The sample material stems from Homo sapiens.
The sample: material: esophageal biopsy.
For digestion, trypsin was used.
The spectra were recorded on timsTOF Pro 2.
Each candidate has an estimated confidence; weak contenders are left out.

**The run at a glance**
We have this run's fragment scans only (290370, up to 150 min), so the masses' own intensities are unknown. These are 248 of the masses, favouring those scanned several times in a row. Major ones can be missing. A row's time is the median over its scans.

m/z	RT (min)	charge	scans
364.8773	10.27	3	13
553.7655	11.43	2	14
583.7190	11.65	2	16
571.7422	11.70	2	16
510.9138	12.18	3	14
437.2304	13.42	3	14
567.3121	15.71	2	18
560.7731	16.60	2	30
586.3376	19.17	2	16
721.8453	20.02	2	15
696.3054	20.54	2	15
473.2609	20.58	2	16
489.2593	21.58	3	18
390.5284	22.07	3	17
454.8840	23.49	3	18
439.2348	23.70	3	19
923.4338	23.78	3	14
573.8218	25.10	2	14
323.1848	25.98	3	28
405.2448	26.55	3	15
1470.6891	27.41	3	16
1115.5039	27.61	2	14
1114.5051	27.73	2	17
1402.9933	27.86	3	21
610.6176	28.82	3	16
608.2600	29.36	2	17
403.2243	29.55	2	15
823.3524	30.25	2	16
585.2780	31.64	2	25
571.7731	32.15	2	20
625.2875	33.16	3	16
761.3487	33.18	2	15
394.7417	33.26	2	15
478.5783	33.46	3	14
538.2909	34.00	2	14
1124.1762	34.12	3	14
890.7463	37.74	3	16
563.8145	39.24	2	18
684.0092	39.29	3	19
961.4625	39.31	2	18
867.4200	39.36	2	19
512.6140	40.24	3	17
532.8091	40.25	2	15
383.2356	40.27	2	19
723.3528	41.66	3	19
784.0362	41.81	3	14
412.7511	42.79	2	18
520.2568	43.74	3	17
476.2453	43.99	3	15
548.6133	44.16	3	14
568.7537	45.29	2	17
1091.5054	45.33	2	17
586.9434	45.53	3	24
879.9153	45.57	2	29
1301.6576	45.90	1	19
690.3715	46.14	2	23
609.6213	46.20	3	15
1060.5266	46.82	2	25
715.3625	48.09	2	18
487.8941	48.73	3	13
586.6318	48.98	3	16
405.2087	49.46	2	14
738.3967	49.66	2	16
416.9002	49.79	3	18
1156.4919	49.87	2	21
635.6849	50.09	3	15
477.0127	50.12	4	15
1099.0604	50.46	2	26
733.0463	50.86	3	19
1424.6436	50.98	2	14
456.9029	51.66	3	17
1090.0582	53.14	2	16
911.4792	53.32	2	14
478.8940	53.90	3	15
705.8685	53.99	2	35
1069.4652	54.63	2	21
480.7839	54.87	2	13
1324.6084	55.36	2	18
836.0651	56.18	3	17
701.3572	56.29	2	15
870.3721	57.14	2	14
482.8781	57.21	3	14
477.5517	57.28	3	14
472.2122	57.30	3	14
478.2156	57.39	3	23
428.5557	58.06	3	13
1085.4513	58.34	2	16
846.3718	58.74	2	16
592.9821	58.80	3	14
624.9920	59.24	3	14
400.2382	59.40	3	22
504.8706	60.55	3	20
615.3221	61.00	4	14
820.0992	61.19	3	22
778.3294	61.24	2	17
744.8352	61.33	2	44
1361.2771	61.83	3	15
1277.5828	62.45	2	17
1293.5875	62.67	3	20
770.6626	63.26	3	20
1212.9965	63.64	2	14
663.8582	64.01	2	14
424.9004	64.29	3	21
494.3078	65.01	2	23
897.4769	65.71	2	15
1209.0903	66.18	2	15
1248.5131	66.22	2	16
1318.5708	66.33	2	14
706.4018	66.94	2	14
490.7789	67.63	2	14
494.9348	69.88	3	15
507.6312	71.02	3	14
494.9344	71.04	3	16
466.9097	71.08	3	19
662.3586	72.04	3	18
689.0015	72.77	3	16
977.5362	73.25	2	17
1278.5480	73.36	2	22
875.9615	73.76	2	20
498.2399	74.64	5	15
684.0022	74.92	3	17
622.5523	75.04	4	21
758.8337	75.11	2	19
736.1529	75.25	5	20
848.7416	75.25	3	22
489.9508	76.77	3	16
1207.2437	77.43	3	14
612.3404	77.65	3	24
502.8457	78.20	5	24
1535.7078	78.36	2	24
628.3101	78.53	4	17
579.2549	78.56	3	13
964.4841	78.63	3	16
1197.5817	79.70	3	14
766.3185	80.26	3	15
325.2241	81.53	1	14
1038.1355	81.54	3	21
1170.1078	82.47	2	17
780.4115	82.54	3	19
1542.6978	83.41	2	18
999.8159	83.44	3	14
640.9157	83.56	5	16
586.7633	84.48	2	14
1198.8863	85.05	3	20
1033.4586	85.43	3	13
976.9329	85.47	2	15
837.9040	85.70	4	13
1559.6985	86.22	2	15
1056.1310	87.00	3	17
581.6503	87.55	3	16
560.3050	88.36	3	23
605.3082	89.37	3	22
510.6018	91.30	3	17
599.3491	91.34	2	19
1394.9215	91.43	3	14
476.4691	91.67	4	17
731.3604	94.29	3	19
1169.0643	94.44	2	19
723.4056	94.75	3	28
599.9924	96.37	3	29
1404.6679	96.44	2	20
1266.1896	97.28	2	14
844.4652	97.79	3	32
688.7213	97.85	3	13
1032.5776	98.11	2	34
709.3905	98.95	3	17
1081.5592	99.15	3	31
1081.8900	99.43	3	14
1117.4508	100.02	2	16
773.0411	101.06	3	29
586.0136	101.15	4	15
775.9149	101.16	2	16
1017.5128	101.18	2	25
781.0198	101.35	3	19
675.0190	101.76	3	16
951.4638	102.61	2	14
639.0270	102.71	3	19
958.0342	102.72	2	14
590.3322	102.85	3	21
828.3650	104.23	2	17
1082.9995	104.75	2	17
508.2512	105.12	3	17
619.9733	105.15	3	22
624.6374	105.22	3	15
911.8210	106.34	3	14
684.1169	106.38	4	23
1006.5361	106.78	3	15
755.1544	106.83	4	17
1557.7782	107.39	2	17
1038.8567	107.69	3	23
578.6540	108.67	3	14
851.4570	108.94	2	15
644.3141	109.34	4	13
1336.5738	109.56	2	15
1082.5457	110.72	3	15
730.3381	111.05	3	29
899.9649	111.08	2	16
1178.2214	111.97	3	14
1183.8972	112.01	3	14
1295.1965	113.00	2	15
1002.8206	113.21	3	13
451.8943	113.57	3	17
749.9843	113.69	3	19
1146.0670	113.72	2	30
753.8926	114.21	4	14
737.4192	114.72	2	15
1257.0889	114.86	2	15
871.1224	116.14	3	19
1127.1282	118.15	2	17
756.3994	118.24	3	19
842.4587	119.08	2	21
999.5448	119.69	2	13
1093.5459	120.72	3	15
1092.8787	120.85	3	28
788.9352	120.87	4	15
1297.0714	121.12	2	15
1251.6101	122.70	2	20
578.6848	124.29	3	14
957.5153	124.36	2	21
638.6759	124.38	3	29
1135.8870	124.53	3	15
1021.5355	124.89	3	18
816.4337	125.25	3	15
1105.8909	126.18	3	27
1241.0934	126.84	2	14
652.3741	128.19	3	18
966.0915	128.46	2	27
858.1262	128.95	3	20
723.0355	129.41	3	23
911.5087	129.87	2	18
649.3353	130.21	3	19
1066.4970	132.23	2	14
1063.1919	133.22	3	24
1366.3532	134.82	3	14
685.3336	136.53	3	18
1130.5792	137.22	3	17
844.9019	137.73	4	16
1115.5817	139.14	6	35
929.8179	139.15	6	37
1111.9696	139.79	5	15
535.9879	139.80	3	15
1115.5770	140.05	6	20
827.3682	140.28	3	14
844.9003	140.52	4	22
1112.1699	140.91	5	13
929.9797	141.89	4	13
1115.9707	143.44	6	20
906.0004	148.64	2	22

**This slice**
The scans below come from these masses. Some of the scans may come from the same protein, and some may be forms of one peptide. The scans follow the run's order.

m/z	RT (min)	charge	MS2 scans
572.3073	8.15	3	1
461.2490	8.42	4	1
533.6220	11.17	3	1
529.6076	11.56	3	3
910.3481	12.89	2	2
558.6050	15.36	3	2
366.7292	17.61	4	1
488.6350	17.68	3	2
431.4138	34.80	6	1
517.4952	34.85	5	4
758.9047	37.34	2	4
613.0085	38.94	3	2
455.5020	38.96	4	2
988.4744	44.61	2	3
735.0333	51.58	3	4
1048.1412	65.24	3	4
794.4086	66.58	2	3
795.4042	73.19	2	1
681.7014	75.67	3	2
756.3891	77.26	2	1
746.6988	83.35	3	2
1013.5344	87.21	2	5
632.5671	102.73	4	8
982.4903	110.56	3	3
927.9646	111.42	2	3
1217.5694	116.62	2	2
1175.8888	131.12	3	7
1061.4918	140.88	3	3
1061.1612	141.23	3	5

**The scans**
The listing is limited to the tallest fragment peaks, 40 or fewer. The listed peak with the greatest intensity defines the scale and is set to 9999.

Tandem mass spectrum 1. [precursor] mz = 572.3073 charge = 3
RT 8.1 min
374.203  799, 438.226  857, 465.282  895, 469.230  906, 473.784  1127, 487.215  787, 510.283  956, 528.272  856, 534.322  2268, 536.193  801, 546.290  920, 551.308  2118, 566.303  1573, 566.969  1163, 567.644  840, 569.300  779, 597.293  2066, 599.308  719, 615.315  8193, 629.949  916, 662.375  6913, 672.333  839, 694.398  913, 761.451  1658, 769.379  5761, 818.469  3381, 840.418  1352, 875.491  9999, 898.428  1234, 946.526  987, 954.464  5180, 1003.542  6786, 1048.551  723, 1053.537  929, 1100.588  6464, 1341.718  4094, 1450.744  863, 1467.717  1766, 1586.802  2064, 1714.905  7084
Top candidate: KTGSPGSPGAGGVQSTAKK
Certainty: almost certain, 99%
Fragment ions: 534.322 [y5]; 662.375 [y6]; 761.451 [y7]; 818.469 [y8]; 875.491 [y9]; 946.526 [y10]; 1003.542 [y11]; 1100.588 [y12]; 1341.718 [y15]; 1586.802 [y18]; 374.203 [b4]; 528.272 [b6]; 615.315 [b7]; 769.379 [b9]; 840.418 [b10]; 954.464 [b12]; 1053.537 [b13]; 597.293 [b7-H2O]; 469.230 [b12-NH3^2]; 566.303 [precursor-H2O^3]; 1714.905 [precursor]

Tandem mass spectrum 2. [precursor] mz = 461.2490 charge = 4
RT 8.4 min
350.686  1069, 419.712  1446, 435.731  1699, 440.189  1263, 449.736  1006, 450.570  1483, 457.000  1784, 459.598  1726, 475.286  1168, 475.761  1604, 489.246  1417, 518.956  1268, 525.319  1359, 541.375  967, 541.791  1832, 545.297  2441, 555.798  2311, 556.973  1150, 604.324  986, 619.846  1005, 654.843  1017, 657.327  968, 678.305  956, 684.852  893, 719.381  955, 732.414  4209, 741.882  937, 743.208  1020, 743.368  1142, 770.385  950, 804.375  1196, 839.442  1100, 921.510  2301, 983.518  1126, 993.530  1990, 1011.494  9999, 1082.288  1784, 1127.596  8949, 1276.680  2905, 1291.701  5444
Top candidate: SRGQNRPTNVKENTIK
Certainty: highly likely, 90%
Fragment ions: 475.286 [y4]; 604.324 [y5]; 732.414 [y6]; 1011.494 [b9]; 555.798 [b10^2]; 619.846 [b11^2]; 839.442 [b15-H2O^2]; 457.000 [precursor-NH3^4]

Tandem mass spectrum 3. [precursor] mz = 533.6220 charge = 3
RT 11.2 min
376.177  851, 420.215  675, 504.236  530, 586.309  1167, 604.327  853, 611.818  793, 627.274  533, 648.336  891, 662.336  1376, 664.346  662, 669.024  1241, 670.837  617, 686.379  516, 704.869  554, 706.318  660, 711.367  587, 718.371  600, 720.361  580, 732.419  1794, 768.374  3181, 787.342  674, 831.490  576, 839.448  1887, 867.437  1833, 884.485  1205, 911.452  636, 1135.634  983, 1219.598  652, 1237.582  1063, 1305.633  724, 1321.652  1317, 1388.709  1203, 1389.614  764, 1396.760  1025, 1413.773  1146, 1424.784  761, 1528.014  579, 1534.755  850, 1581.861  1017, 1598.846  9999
Compared with scan 2, the neutral mass is about 243.12 Da lighter. Shared peaks include scan 2's y5 and y6. Shifted by that mass: scan 2's b9 to 768.374 (b7 here).
Top candidate: GQNRPTNVKENTIK
Certainty: highly likely, 90%
Fragment ions: 604.327 [y5]; 732.419 [y6]; 831.490 [y7]; 1413.773 [y12]; 768.374 [b7]; 867.437 [b8]; 1396.760 [y12-NH3]; 376.177 [b7-NH3^2]; 1321.652 [b12-H2O]; 718.371 [b13-NH3^2]; 839.448 [a8]; 1598.846 [precursor]

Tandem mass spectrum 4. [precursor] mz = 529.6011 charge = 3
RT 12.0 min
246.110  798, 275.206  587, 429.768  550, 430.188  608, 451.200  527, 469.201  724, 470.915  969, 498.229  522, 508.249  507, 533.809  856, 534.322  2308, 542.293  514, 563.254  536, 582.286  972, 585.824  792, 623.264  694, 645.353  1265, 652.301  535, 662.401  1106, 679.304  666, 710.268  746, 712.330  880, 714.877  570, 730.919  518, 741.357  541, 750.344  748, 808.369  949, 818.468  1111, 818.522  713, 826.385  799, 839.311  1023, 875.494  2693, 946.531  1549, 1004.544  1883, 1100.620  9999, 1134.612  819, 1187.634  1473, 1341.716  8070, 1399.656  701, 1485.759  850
Compared with scan 1, this peptide measures about 128.12 Da lighter. The peaks in common include scan 1's y5, y8, y9, y10 and y15.
Top candidate: TGSPGSPGAGGVQSTAKK
Certainty: highly likely, 90%
Fragment ions: 275.206 [y2]; 534.322 [y5]; 818.468 [y8]; 875.494 [y9]; 946.531 [y10]; 1100.620 [y12]; 1187.634 [y13]; 1341.716 [y15]; 714.877 [y16^2]; 1485.759 [y17]; 246.110 [b3]; 712.330 [b9]; 826.385 [b11]; 645.353 [y6-NH3]; 542.293 [y12-NH3^2]; 469.201 [b6-H2O]; 808.369 [b11-H2O]

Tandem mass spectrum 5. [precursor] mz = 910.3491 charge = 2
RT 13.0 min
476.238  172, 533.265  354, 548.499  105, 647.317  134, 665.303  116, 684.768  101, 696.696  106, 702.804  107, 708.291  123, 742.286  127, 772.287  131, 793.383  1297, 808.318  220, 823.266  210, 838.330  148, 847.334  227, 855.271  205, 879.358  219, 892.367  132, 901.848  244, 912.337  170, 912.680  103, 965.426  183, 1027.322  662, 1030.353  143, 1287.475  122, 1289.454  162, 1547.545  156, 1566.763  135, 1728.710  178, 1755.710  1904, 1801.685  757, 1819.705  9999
Top candidate: M(+15.99)GGGGAM(+31.99)NMGDPYGSGGQK
Certainty: less likely, 15%
Close rivals: M(+15.99)GGGGAMNM(+31.99)GDPYGSGGQK [less likely, 15%]; MGGGGAM(+31.99)NM(+15.99)GDPYGSGGQK [less likely, 5%]; something unlisted [more likely than not, 65%]
The site of the modification is ambiguous.
Fragment ions, assuming the first: 476.238 [y5]; 533.265 [y6]; 793.383 [y8]; 965.426 [y10]; 808.318 [y17^2]; 855.271 [b9]; 1027.322 [b11]; 742.286 [y15-H2O^2]; 901.848 [precursor-NH3^2]

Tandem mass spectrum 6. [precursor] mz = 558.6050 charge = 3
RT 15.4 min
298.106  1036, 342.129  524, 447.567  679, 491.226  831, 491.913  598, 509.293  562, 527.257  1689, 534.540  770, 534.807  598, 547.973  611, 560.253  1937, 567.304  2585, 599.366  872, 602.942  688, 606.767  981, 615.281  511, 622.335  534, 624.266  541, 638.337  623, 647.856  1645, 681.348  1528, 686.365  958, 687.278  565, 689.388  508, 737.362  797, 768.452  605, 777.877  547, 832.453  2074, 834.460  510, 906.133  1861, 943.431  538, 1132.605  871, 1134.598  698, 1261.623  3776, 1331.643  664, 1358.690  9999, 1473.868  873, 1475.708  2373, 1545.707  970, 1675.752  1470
Top candidate: EADPEDGKPVM(+15.99)DKVK
Certainty: highly likely, 90%
Fragment ions: 832.453 [y7]; 509.293 [y9^2]; 1132.605 [y10]; 1261.623 [y11]; 1358.690 [y12]; 737.362 [y13^2]; 491.913 [y13^3]; 768.452 [y7-CH4SO]; 298.106 [b3-H2O]; 342.129 [int. DPE]

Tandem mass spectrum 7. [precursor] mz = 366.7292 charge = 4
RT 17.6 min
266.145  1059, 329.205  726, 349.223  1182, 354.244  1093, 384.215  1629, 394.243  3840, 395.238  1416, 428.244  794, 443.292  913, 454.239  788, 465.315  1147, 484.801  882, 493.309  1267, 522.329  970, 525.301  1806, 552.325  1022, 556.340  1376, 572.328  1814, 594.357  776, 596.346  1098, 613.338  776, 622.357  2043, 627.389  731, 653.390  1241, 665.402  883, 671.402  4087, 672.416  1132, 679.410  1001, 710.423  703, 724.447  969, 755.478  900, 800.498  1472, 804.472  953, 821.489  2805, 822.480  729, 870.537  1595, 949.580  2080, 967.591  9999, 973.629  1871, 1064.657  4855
Top candidate: LSAKPPAKVEAKPK
Certainty: highly likely, 90%
Fragment ions: 443.292 [y4]; 671.402 [y6]; 870.537 [y8]; 967.591 [y9]; 1064.657 [y10]; 594.357 [b6]; 665.402 [b7]; 653.390 [y6-H2O]; 949.580 [y9-H2O]; 394.243 [int. AKPP]; 493.309 [int. PPAKV]; 525.301 [int. PAKVE]; 622.357 [int. PPAKVE]

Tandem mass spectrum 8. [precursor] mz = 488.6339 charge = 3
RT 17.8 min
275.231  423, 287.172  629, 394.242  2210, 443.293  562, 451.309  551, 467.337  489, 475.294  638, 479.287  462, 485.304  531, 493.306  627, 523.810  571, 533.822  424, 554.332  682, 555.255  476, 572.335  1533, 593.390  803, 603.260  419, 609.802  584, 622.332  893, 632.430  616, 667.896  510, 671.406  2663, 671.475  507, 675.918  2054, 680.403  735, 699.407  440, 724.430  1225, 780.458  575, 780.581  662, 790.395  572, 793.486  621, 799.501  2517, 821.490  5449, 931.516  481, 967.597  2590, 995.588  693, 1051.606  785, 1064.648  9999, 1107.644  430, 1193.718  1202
Same neutral mass as scan 7, in a different charge state and at about the same time. The peaks in common include that scan's y4, y6, y9 and y10.
Top candidate: LSAKPPAKVEAKPK
Certainty: almost certain, 99%
Fragment ions: 443.293 [y4]; 572.335 [y5]; 671.406 [y6]; 799.501 [y7]; 967.597 [y9]; 1064.648 [y10]; 675.918 [y13^2]; 793.486 [b8]; 554.332 [y5-H2O]; 475.294 [y9-H2O^2]; 287.172 [int. SAK]; 394.242 [int. AKPP]

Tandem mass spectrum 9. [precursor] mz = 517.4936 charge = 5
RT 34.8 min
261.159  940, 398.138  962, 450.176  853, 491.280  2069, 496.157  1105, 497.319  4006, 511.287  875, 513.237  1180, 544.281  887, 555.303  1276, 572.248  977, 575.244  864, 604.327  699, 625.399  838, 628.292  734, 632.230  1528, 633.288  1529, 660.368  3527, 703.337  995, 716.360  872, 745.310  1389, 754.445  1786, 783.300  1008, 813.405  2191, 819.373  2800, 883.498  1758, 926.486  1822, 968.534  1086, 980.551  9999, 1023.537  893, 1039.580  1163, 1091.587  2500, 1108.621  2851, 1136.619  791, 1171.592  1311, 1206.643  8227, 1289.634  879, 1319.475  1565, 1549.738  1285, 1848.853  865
Top candidate: LKPATDKDGKPLLPEPEEKPKPR
Certainty: highly likely, 90%
Fragment ions: 497.319 [y4]; 883.498 [y7]; 980.551 [y8]; 555.303 [y9^2]; 1206.643 [y10]; 660.368 [y11^2]; 754.445 [b7]; 926.486 [b9]; 1091.587 [y9-H2O]; 628.292 [int. PATDKD]

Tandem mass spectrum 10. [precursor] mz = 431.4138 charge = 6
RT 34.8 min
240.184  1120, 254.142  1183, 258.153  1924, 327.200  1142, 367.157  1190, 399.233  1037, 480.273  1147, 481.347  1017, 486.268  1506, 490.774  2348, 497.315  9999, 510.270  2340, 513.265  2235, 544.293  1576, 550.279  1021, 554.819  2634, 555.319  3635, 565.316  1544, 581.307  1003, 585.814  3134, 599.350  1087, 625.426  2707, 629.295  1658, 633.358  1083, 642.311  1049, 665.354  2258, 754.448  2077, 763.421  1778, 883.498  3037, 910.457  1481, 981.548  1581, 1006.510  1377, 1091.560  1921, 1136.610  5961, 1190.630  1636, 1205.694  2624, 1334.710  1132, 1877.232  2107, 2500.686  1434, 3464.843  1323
Same neutral mass as scan 9, in a different charge state and at about the same time. Recurring here: scan 9's b7, y4 and y7.
Top candidate: LKPATDKDGKPLLPEPEEKPKPR
Certainty: about even, 60%
Close rivals: something unlisted [about even, 40%]
Fragment ions: 497.315 [y4]; 625.426 [y5]; 883.498 [y7]; 490.774 [y8^2]; 754.448 [b7]; 513.265 [int. PATDK]

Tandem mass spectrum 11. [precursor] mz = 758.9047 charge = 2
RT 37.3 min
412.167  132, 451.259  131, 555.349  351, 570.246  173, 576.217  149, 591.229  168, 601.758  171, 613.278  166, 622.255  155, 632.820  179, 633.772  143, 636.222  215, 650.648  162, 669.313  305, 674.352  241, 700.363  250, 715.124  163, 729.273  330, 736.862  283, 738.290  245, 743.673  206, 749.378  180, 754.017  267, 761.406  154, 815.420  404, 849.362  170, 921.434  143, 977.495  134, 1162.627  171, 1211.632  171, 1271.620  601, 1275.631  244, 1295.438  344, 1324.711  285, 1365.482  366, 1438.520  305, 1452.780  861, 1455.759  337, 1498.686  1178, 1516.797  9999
Top candidate: KIAELM(+15.99)PGASGAEVK
Certainty: highly likely, 90%
Fragment ions: 815.420 [y9]; 1275.631 [y13]; 555.349 [b5]; 1271.620 [b13]; 700.363 [y8-H2O]; 1211.632 [y13-CH4SO]; 1324.711 [y14-CH4SO]; 1516.797 [precursor]

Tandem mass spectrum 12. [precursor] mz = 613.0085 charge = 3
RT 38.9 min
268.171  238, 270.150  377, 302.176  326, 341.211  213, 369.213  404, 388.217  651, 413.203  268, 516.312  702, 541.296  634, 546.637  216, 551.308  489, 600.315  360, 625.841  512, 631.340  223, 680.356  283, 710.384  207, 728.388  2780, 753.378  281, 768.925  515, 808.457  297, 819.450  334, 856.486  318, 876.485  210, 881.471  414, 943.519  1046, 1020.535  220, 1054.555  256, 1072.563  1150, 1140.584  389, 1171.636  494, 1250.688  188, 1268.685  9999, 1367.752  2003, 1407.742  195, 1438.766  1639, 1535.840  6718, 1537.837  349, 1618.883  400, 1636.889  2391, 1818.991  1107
Top candidate: SLTPAVPVESKPDKPSGK
Certainty: almost certain, 99%
Fragment ions: 388.217 [y4]; 516.312 [y5]; 631.340 [y6]; 728.388 [y7]; 856.486 [y8]; 943.519 [y9]; 1072.563 [y10]; 1171.636 [y11]; 1268.685 [y12]; 1367.752 [y13]; 1535.840 [y15]; 1636.889 [y16]; 710.384 [y7-H2O]; 1054.555 [y10-H2O]; 625.841 [y12-H2O^2]; 1618.883 [y16-H2O]; 876.485 [b9-H2O]; 369.213 [int. TPAV]; 413.203 [int. PVES]; 541.296 [int. PVESK]

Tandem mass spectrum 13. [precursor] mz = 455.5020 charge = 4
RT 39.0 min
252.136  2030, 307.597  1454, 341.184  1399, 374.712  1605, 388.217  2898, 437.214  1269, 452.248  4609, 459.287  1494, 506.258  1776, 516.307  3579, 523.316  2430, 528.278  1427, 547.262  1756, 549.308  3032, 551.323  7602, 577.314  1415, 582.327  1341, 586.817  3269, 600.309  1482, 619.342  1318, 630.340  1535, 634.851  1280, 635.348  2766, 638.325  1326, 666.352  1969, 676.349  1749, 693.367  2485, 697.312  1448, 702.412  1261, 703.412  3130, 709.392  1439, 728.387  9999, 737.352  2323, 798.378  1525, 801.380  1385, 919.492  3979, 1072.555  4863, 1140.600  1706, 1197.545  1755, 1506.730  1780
Top candidate: SLT(-18.01)PAVPVESKPDKPSGK
Certainty: less likely, 20%
Close rivals: S(-18.01)LTPAVPVESKPDKPSGK [less likely, 15%]; something unlisted [more likely than not, 65%]
The site of the modification is ambiguous.
Fragment ions, assuming the first: 388.217 [y4]; 516.307 [y5]; 728.387 [y7]; 1072.555 [y10]; 634.851 [y12^2]; 452.248 [b5]; 551.323 [b6]; 528.278 [y10-NH3^2]; 577.314 [y11-H2O^2]

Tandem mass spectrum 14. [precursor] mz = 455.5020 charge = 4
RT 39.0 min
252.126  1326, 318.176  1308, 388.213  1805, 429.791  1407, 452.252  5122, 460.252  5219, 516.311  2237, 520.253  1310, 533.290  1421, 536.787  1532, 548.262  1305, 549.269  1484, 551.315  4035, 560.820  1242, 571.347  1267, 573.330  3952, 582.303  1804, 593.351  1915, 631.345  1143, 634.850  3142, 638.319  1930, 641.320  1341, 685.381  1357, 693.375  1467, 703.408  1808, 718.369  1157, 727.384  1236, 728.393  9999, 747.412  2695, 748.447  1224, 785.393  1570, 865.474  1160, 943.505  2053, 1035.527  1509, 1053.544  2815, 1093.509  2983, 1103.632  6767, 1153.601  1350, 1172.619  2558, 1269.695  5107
Top candidate: SLT(-18.01)PAVPVESKPDKPSGK
Certainty: less likely, 20%
Close rivals: S(-18.01)LTPAVPVESKPDKPSGK [less likely, 15%]; something unlisted [more likely than not, 65%]
The site of the modification is ambiguous.
Fragment ions, assuming the first: 388.213 [y4]; 516.311 [y5]; 631.345 [y6]; 728.393 [y7]; 943.505 [y9]; 536.787 [y10^2]; 634.850 [y12^2]; 452.252 [b5]; 551.315 [b6]; 1153.601 [y11-H2O]

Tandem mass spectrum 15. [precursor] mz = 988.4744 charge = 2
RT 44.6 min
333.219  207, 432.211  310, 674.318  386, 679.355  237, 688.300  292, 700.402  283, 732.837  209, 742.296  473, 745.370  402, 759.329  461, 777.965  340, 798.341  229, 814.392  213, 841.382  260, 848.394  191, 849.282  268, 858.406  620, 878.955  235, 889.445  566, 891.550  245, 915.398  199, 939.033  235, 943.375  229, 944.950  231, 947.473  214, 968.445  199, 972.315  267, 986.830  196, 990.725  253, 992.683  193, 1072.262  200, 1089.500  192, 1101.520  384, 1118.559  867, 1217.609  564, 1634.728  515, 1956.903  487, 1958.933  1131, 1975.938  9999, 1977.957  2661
Top candidate: SPM(+15.99)VEQAVQTGSADNLNAK
Certainty: highly likely, 90%
Fragment ions: 745.370 [y7]; 889.445 [y9]; 1118.559 [y11]; 1217.609 [y12]; 944.950 [y18^2]; 688.300 [b6]; 759.329 [b7]; 858.406 [b8]; 814.392 [y8-H2O]; 1101.520 [y11-NH3]; 742.296 [b7-NH3]; 841.382 [b8-NH3]; 968.445 [b9-H2O]; 1975.938 [precursor]

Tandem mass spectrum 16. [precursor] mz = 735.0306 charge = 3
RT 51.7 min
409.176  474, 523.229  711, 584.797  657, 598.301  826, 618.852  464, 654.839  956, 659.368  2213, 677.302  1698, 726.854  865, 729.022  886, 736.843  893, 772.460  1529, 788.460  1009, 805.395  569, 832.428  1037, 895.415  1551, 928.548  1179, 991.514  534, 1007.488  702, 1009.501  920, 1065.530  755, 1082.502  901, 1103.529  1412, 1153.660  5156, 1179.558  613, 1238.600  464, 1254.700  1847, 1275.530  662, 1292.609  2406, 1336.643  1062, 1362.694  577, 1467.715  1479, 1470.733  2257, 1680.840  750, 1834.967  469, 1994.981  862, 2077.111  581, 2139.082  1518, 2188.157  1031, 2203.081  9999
Top candidate: HAAENPGKYNILGTNTIM(+15.99)DK
Certainty: highly likely, 90%
Fragment ions: 895.415 [y8]; 1680.840 [y15]; 1994.981 [y18]; 409.176 [b4]; 523.229 [b5]; 677.302 [b7]; 805.395 [b8]; 1082.502 [b10]; 598.301 [b11^2]; 654.839 [b12^2]; 832.428 [b16-H2O^2]; 729.022 [precursor-H2O^3]; 2203.081 [precursor]

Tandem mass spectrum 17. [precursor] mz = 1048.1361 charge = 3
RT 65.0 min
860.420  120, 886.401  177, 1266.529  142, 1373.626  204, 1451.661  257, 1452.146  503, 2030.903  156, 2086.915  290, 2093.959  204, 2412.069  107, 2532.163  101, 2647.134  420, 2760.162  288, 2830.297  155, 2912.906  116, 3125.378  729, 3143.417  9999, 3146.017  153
Top candidate: LQAALDDEEAGGRPAMEP(+15.99)GNGSLDLGGDSAGR
Certainty: less likely, 20%
Close rivals: LQAALDDEEAGGRPAM(+15.99)EPGNGSLDLGGDSAGR [less likely, 15%]; something unlisted [more likely than not, 65%]
The site of the modification is ambiguous.
Fragment ions, assuming the first: 2830.297 [y29]

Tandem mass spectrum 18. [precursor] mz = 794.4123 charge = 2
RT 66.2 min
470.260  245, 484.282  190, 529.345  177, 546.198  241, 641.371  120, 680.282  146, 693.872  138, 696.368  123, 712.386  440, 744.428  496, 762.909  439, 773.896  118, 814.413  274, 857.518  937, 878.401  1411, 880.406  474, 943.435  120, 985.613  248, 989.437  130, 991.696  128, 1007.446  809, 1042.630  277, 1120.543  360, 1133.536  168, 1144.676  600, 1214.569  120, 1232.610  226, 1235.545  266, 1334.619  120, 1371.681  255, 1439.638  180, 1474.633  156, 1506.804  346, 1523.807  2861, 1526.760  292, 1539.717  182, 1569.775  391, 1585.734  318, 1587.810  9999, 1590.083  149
Top candidate: (-17.03)-QM(+15.99)ADTGKLNTLLQR
Certainty: highly likely, 90%
Fragment ions: 529.345 [y4]; 744.428 [y6]; 857.518 [y7]; 985.613 [y8]; 1042.630 [y9]; 1587.810 [precursor]
Probable co-eluting peptide: AALVDLEPGTM(+15.99)DSVR [z=2] - 470.260 [b5]; 712.386 [b7]; 878.401 [y8]; 1007.446 [y9]; 1334.619 [y12]

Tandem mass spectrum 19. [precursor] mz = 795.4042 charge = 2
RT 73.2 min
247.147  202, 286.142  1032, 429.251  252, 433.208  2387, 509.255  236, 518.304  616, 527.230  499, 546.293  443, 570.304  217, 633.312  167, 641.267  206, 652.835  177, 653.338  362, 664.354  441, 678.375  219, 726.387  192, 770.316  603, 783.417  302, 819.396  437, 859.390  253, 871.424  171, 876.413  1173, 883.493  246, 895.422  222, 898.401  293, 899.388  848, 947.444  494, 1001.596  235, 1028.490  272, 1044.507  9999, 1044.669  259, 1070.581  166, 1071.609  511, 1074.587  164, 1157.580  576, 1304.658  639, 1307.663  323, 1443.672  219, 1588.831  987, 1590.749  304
Top candidate: DAVFIPAGWDNEKK
Certainty: almost certain, 99%
Fragment ions: 633.312 [y5]; 819.396 [y6]; 876.413 [y7]; 947.444 [y8]; 1044.507 [y9]; 1157.580 [y10]; 1304.658 [y11]; 652.835 [y11^2]; 286.142 [b3]; 433.208 [b4]; 546.293 [b5]; 1443.672 [b13]; 859.390 [y7-NH3]; 570.304 [y10-H2O^2]; 429.251 [int. FIPA]; 641.267 [int. PAGWDN]

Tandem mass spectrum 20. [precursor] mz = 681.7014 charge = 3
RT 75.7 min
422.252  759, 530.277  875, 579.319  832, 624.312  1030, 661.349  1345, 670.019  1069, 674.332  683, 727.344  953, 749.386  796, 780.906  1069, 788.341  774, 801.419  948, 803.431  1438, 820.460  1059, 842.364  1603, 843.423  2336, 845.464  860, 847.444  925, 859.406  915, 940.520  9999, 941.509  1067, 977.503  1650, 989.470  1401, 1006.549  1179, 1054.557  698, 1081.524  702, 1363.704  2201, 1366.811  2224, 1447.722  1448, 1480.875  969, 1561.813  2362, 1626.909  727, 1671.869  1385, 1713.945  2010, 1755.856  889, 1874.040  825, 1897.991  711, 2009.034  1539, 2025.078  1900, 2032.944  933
Top candidate: GNGTSM(+15.99)ISLIIPPKDQISR
Certainty: about even, 60%
Close rivals: something unlisted [about even, 40%]
Fragment ions: 940.520 [y8]; 1366.811 [y12]; 1626.909 [y14]; 1713.945 [y15]; 859.406 [b9-H2O]

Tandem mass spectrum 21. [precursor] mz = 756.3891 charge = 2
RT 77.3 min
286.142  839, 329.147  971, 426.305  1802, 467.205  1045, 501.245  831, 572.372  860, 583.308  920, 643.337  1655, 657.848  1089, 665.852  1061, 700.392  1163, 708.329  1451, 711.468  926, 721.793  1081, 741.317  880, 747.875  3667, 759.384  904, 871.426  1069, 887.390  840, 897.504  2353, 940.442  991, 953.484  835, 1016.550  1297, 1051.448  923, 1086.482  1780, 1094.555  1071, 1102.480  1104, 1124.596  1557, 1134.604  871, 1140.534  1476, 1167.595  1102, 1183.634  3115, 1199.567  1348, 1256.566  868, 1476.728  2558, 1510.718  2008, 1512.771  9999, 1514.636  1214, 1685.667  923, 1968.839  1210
Top candidate: ALKLPSTGEGTQFY
Certainty: highly likely, 90%
Fragment ions: 329.147 [y2]; 1086.482 [y10]; 1199.567 [y11]; 426.305 [b4]; 897.504 [b9]; 1183.634 [b12]; 665.852 [b13^2]; 583.308 [b12-H2O^2]; 747.875 [precursor-NH3^2]; 286.142 [int. PST]

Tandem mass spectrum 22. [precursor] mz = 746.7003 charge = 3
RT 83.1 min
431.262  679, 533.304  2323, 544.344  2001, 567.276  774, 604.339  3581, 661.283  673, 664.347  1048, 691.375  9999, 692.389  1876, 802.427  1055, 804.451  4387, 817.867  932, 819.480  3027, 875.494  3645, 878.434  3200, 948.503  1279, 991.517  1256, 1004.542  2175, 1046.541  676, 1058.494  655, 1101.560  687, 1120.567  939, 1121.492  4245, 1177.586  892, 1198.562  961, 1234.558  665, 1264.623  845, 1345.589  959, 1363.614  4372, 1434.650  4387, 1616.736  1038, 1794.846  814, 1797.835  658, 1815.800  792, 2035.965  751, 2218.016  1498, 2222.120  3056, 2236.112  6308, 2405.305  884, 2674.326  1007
Top candidate: VEKDTM(+15.99)SDQALEALSASLGTR
Certainty: highly likely, 90%
Fragment ions: 533.304 [y5]; 604.339 [y6]; 691.375 [y7]; 804.451 [y8]; 875.494 [y9]; 1004.542 [y10]; 1121.492 [b10]; 1234.558 [b11]; 1363.614 [b12]; 1434.650 [b13]; 817.867 [b15^2]; 1345.589 [b12-H2O]; 1616.736 [b15-H2O]

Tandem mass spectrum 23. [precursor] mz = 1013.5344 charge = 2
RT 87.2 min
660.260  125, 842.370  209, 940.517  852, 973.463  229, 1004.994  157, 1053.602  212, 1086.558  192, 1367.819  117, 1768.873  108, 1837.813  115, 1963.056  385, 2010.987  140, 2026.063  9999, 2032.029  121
Top candidate: GN(-17.03)GTSM(+15.99)ISLIIPPKDQISR
Certainty: less likely, 35%
Close rivals: something unlisted [more likely than not, 65%]
Fragment ions: 940.517 [y8]; 1053.602 [y9]; 660.260 [b7]; 973.463 [b10]; 842.370 [b9-H2O]; 2026.063 [precursor]

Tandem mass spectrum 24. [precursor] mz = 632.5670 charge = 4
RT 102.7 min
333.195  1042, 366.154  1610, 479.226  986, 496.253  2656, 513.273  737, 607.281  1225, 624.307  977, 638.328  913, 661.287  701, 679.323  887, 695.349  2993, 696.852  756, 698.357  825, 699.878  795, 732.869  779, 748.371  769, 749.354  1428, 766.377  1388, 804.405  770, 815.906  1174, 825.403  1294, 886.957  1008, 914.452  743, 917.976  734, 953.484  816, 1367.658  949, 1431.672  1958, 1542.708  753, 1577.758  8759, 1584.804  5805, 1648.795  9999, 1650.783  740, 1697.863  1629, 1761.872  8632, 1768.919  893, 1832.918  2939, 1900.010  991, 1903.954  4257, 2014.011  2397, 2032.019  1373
Top candidate: no peptide assigned

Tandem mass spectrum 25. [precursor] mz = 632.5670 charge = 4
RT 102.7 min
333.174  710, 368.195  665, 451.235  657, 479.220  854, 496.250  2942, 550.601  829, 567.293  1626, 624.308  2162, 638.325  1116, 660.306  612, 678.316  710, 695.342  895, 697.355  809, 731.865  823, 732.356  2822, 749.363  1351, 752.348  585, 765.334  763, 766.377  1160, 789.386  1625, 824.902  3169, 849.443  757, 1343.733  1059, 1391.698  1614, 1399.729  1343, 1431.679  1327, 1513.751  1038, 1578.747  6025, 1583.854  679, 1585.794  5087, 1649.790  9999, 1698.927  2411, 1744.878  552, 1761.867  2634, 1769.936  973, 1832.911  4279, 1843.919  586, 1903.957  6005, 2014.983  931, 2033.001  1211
Top candidate: AQPSASLGVGYRTQPM(+15.99)TAQAASYR
Certainty: about even, 60%
Close rivals: something unlisted [about even, 40%]
Fragment ions: 496.250 [y4]; 567.293 [y5]; 695.342 [y6]; 766.377 [y7]; 1513.751 [b15]; 1761.867 [b17]; 1832.911 [b18]; 479.220 [y4-NH3]; 678.316 [y6-NH3]; 749.363 [y7-NH3]; 638.325 [b7-NH3]; 2014.983 [b20-NH3]

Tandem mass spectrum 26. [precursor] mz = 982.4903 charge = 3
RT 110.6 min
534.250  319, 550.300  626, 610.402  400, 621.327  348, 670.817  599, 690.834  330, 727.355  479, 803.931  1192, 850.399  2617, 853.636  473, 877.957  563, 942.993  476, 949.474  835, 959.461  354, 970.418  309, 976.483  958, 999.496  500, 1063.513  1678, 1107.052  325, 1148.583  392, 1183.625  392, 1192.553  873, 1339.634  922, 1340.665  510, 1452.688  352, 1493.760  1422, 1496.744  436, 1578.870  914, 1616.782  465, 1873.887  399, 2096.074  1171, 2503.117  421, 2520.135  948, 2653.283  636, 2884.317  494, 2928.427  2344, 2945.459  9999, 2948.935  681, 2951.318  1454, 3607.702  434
Top candidate: ALKLPSTGEGTQFYLFENVDNAQQFK
Certainty: highly likely, 90%
Fragment ions: 550.300 [y4]; 621.327 [y5]; 850.399 [y7]; 949.474 [y8]; 1063.513 [y9]; 1192.553 [y10]; 1339.634 [y11]; 1452.688 [y12]; 2520.135 [y22]; 610.402 [b6]; 1183.625 [b12]; 1493.760 [b14]; 803.931 [b15^2]; 2096.074 [b19]; 1873.887 [y15-NH3]; 2503.117 [y22-NH3]; 976.483 [precursor-H2O^3]; 2945.459 [precursor]

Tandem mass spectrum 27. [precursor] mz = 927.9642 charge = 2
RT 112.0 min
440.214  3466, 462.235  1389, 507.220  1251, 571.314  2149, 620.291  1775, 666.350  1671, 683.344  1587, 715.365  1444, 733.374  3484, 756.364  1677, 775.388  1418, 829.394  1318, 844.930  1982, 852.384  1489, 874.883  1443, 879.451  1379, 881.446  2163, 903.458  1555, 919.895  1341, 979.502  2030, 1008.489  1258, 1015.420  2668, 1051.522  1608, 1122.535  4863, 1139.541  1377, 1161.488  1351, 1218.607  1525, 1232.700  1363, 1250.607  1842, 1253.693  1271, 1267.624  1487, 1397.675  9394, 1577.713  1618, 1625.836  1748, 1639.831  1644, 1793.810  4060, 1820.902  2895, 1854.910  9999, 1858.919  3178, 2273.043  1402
Top candidate: TM(+31.99)LELLNQLDGFEATK
Certainty: less likely, 35%
Close rivals: something unlisted [more likely than not, 65%]
Fragment ions: 1008.489 [y9]; 1122.535 [y10]; 620.291 [b5]; 733.374 [b6]; 715.365 [b6-H2O]; 1854.910 [precursor]

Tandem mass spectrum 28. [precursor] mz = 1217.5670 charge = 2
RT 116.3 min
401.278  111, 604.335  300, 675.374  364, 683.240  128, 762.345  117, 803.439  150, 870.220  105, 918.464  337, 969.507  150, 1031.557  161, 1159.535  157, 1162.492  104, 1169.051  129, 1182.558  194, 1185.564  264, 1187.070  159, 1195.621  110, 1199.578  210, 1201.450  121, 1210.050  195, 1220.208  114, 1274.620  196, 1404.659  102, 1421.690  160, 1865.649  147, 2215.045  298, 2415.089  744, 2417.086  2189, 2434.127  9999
Top candidate: AFEYNM(+15.99)QIFNELDQAGSTLAR
Certainty: highly likely, 90%
Fragment ions: 604.335 [y6]; 675.374 [y7]; 803.439 [y8]; 918.464 [y9]; 1031.557 [y10]; 1274.620 [y12]; 1421.690 [y13]; 1404.659 [y13-NH3]; 1185.564 [precursor-CH4SO^2]; 2434.127 [precursor]

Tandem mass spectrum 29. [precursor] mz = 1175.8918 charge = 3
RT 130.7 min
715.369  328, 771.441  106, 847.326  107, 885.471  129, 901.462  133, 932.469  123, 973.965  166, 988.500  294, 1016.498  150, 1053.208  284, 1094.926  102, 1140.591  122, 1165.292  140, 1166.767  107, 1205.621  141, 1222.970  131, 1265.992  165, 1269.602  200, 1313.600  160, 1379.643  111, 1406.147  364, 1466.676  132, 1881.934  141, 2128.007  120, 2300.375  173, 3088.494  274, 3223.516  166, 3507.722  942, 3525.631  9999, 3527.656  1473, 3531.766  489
Top candidate: ESKEQLPPM(+15.99)SEDFLLDALSEDFSGPQNASSLK
Certainty: about even, 60%
Close rivals: something unlisted [about even, 40%]
Fragment ions: 901.462 [y9]; 988.500 [y10]; 1379.643 [y13]; 1466.676 [y14]; 1406.147 [y26^2]; 715.369 [b6]; 973.965 [b17^2]; 1269.602 [b22^2]

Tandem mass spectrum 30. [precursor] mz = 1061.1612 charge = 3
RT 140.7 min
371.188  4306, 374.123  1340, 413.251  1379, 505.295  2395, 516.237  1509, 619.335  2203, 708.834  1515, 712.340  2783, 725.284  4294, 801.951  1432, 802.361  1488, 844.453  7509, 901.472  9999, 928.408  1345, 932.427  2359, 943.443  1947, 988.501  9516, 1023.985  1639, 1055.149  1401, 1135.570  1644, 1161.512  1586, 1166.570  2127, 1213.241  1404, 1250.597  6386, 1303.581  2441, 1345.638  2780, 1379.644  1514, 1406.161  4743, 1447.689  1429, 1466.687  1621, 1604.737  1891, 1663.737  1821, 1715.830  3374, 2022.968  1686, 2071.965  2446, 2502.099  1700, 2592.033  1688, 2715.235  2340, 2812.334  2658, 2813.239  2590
Top candidate: EQLPPM(+15.99)SEDFLLDALSEDFSGPQNASSLK
Certainty: highly likely, 90%
Fragment ions: 505.295 [y5]; 619.335 [y6]; 844.453 [y8]; 901.472 [y9]; 988.501 [y10]; 1135.570 [y11]; 1250.597 [y12]; 1379.644 [y13]; 1466.687 [y14]; 1406.161 [y26^2]; 371.188 [b3]; 712.340 [b6]; 928.408 [b8]; 1303.581 [b11]; 1715.830 [b15]; 1055.149 [precursor-H2O^3]

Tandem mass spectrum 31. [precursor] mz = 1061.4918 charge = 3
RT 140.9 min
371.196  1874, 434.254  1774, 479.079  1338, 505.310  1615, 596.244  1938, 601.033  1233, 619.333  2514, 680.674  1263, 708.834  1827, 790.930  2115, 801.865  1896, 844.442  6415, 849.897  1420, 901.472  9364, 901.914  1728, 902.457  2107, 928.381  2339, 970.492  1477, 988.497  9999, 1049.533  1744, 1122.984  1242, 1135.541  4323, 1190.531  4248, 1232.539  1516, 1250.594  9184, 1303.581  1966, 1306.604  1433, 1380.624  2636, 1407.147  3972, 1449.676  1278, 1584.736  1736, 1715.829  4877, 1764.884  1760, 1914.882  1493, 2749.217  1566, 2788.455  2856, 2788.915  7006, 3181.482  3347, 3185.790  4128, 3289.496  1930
Top candidate: EQLPPM(+15.99)SEDFLLDALSEDFSGPQNASSLK at M+1
Certainty: more likely than not, 65%
Close rivals: something unlisted [less likely, 35%]
Fragment ions: 434.254 [y4]; 619.333 [y6]; 844.442 [y8]; 901.472 [y9]; 988.497 [y10]; 1250.594 [y12]; 371.196 [b3]; 1303.581 [b11]; 1715.829 [b15]; 970.492 [y10-H2O]; 1449.676 [y14-NH3]; 1584.736 [b14-H2O]; 1914.882 [b17-NH3]; 3181.482 [precursor]

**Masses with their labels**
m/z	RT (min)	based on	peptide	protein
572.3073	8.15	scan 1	KTGSPGSPGAGGVQSTAKK	DYNC1LI2
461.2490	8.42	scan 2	SRGQNRPTNVKENTIK	LSM14B
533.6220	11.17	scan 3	GQNRPTNVKENTIK	LSM14B
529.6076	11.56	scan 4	TGSPGSPGAGGVQSTAKK	DYNC1LI2
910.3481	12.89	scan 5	M(+15.99)GGGGAM(+31.99)NMGDPYGSGGQK (only a guess)	SFPQ, if the peptide is right
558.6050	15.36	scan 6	EADPEDGKPVM(+15.99)DKVK	CAST
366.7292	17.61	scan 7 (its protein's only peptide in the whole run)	LSAKPPAKVEAKPK	HMGN1 (rests on one peptide)
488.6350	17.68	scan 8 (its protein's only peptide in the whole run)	LSAKPPAKVEAKPK	HMGN1 (rests on one peptide)
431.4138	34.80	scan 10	LKPATDKDGKPLLPEPEEKPKPR (uncertain)	CAST, if the peptide is right
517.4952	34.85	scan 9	LKPATDKDGKPLLPEPEEKPKPR	CAST
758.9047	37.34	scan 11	KIAELM(+15.99)PGASGAEVK	PSMC5
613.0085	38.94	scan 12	SLTPAVPVESKPDKPSGK	CAST
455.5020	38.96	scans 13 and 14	SLT(-18.01)PAVPVESKPDKPSGK (only a guess)	CAST, if the peptide is right
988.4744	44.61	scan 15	SPM(+15.99)VEQAVQTGSADNLNAK	LSM14B
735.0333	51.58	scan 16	HAAENPGKYNILGTNTIM(+15.99)DK	HNRNPU
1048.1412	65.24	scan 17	LQAALDDEEAGGRPAMEP(+15.99)GNGSLDLGGDSAGR (only a guess)	HNRNPU, if the peptide is right
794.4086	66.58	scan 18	(-17.03)-QM(+15.99)ADTGKLNTLLQR	HNRNPU
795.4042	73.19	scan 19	DAVFIPAGWDNEKK	DYNC1LI2
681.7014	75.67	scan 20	GNGTSM(+15.99)ISLIIPPKDQISR (uncertain)	ETF1, if the peptide is right
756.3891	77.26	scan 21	ALKLPSTGEGTQFY	HMOX2
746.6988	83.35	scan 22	VEKDTM(+15.99)SDQALEALSASLGTR	CAST
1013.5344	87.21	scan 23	GN(-17.03)GTSM(+15.99)ISLIIPPKDQISR (only a guess)	ETF1, if the peptide is right
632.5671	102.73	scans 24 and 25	AQPSASLGVGYRTQPM(+15.99)TAQAASYR (uncertain)	RBM14, if the peptide is right
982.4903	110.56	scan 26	ALKLPSTGEGTQFYLFENVDNAQQFK	HMOX2
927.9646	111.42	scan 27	TM(+31.99)LELLNQLDGFEATK (only a guess)	PSMC5, if the peptide is right
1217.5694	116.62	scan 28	AFEYNM(+15.99)QIFNELDQAGSTLAR	HMOX2
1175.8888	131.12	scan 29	ESKEQLPPM(+15.99)SEDFLLDALSEDFSGPQNASSLK (uncertain)	CAST, if the peptide is right
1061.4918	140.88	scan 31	EQLPPM(+15.99)SEDFLLDALSEDFSGPQNASSLK at M+1 (uncertain)	CAST, if the peptide is right
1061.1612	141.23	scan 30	EQLPPM(+15.99)SEDFLLDALSEDFSGPQNASSLK	CAST

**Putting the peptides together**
- Scans 1, 4 and 19: 3 peptides of Cytoplasmic dynein 1 light intermediate chain 2 (DYNC1LI2, O43237). These scans cover residues 306-319 and 440-458 of its 492 residues.
- Scans 2, 3 and 15: 3 peptides of Protein LSM14 homolog B (LSM14B, Q9BX40). These scans cover residues 154-172 and 233-248 of its 385 residues.
- Scans 6, 9, 12, 22 and 30: 5 peptides of Calpastatin (CAST, P20810). These scans cover residues 133-150, 281-301, 341-363, 445-459 and 501-529 of its 708 residues. Scans 10, 13, 14, 29 and 31 may belong here too.
- Scans 16 and 18: 2 peptides of Heterogeneous nuclear ribonucleoprotein U (HNRNPU, Q00839). These scans cover residues 517-536 and 545-558 of its 825 residues. Scan 17 may belong here too.
- Scans 21, 26 and 28: 3 peptides of Heme oxygenase 2 (HMOX2, P30519). These scans cover residues 174-199 and 226-246 of its 316 residues.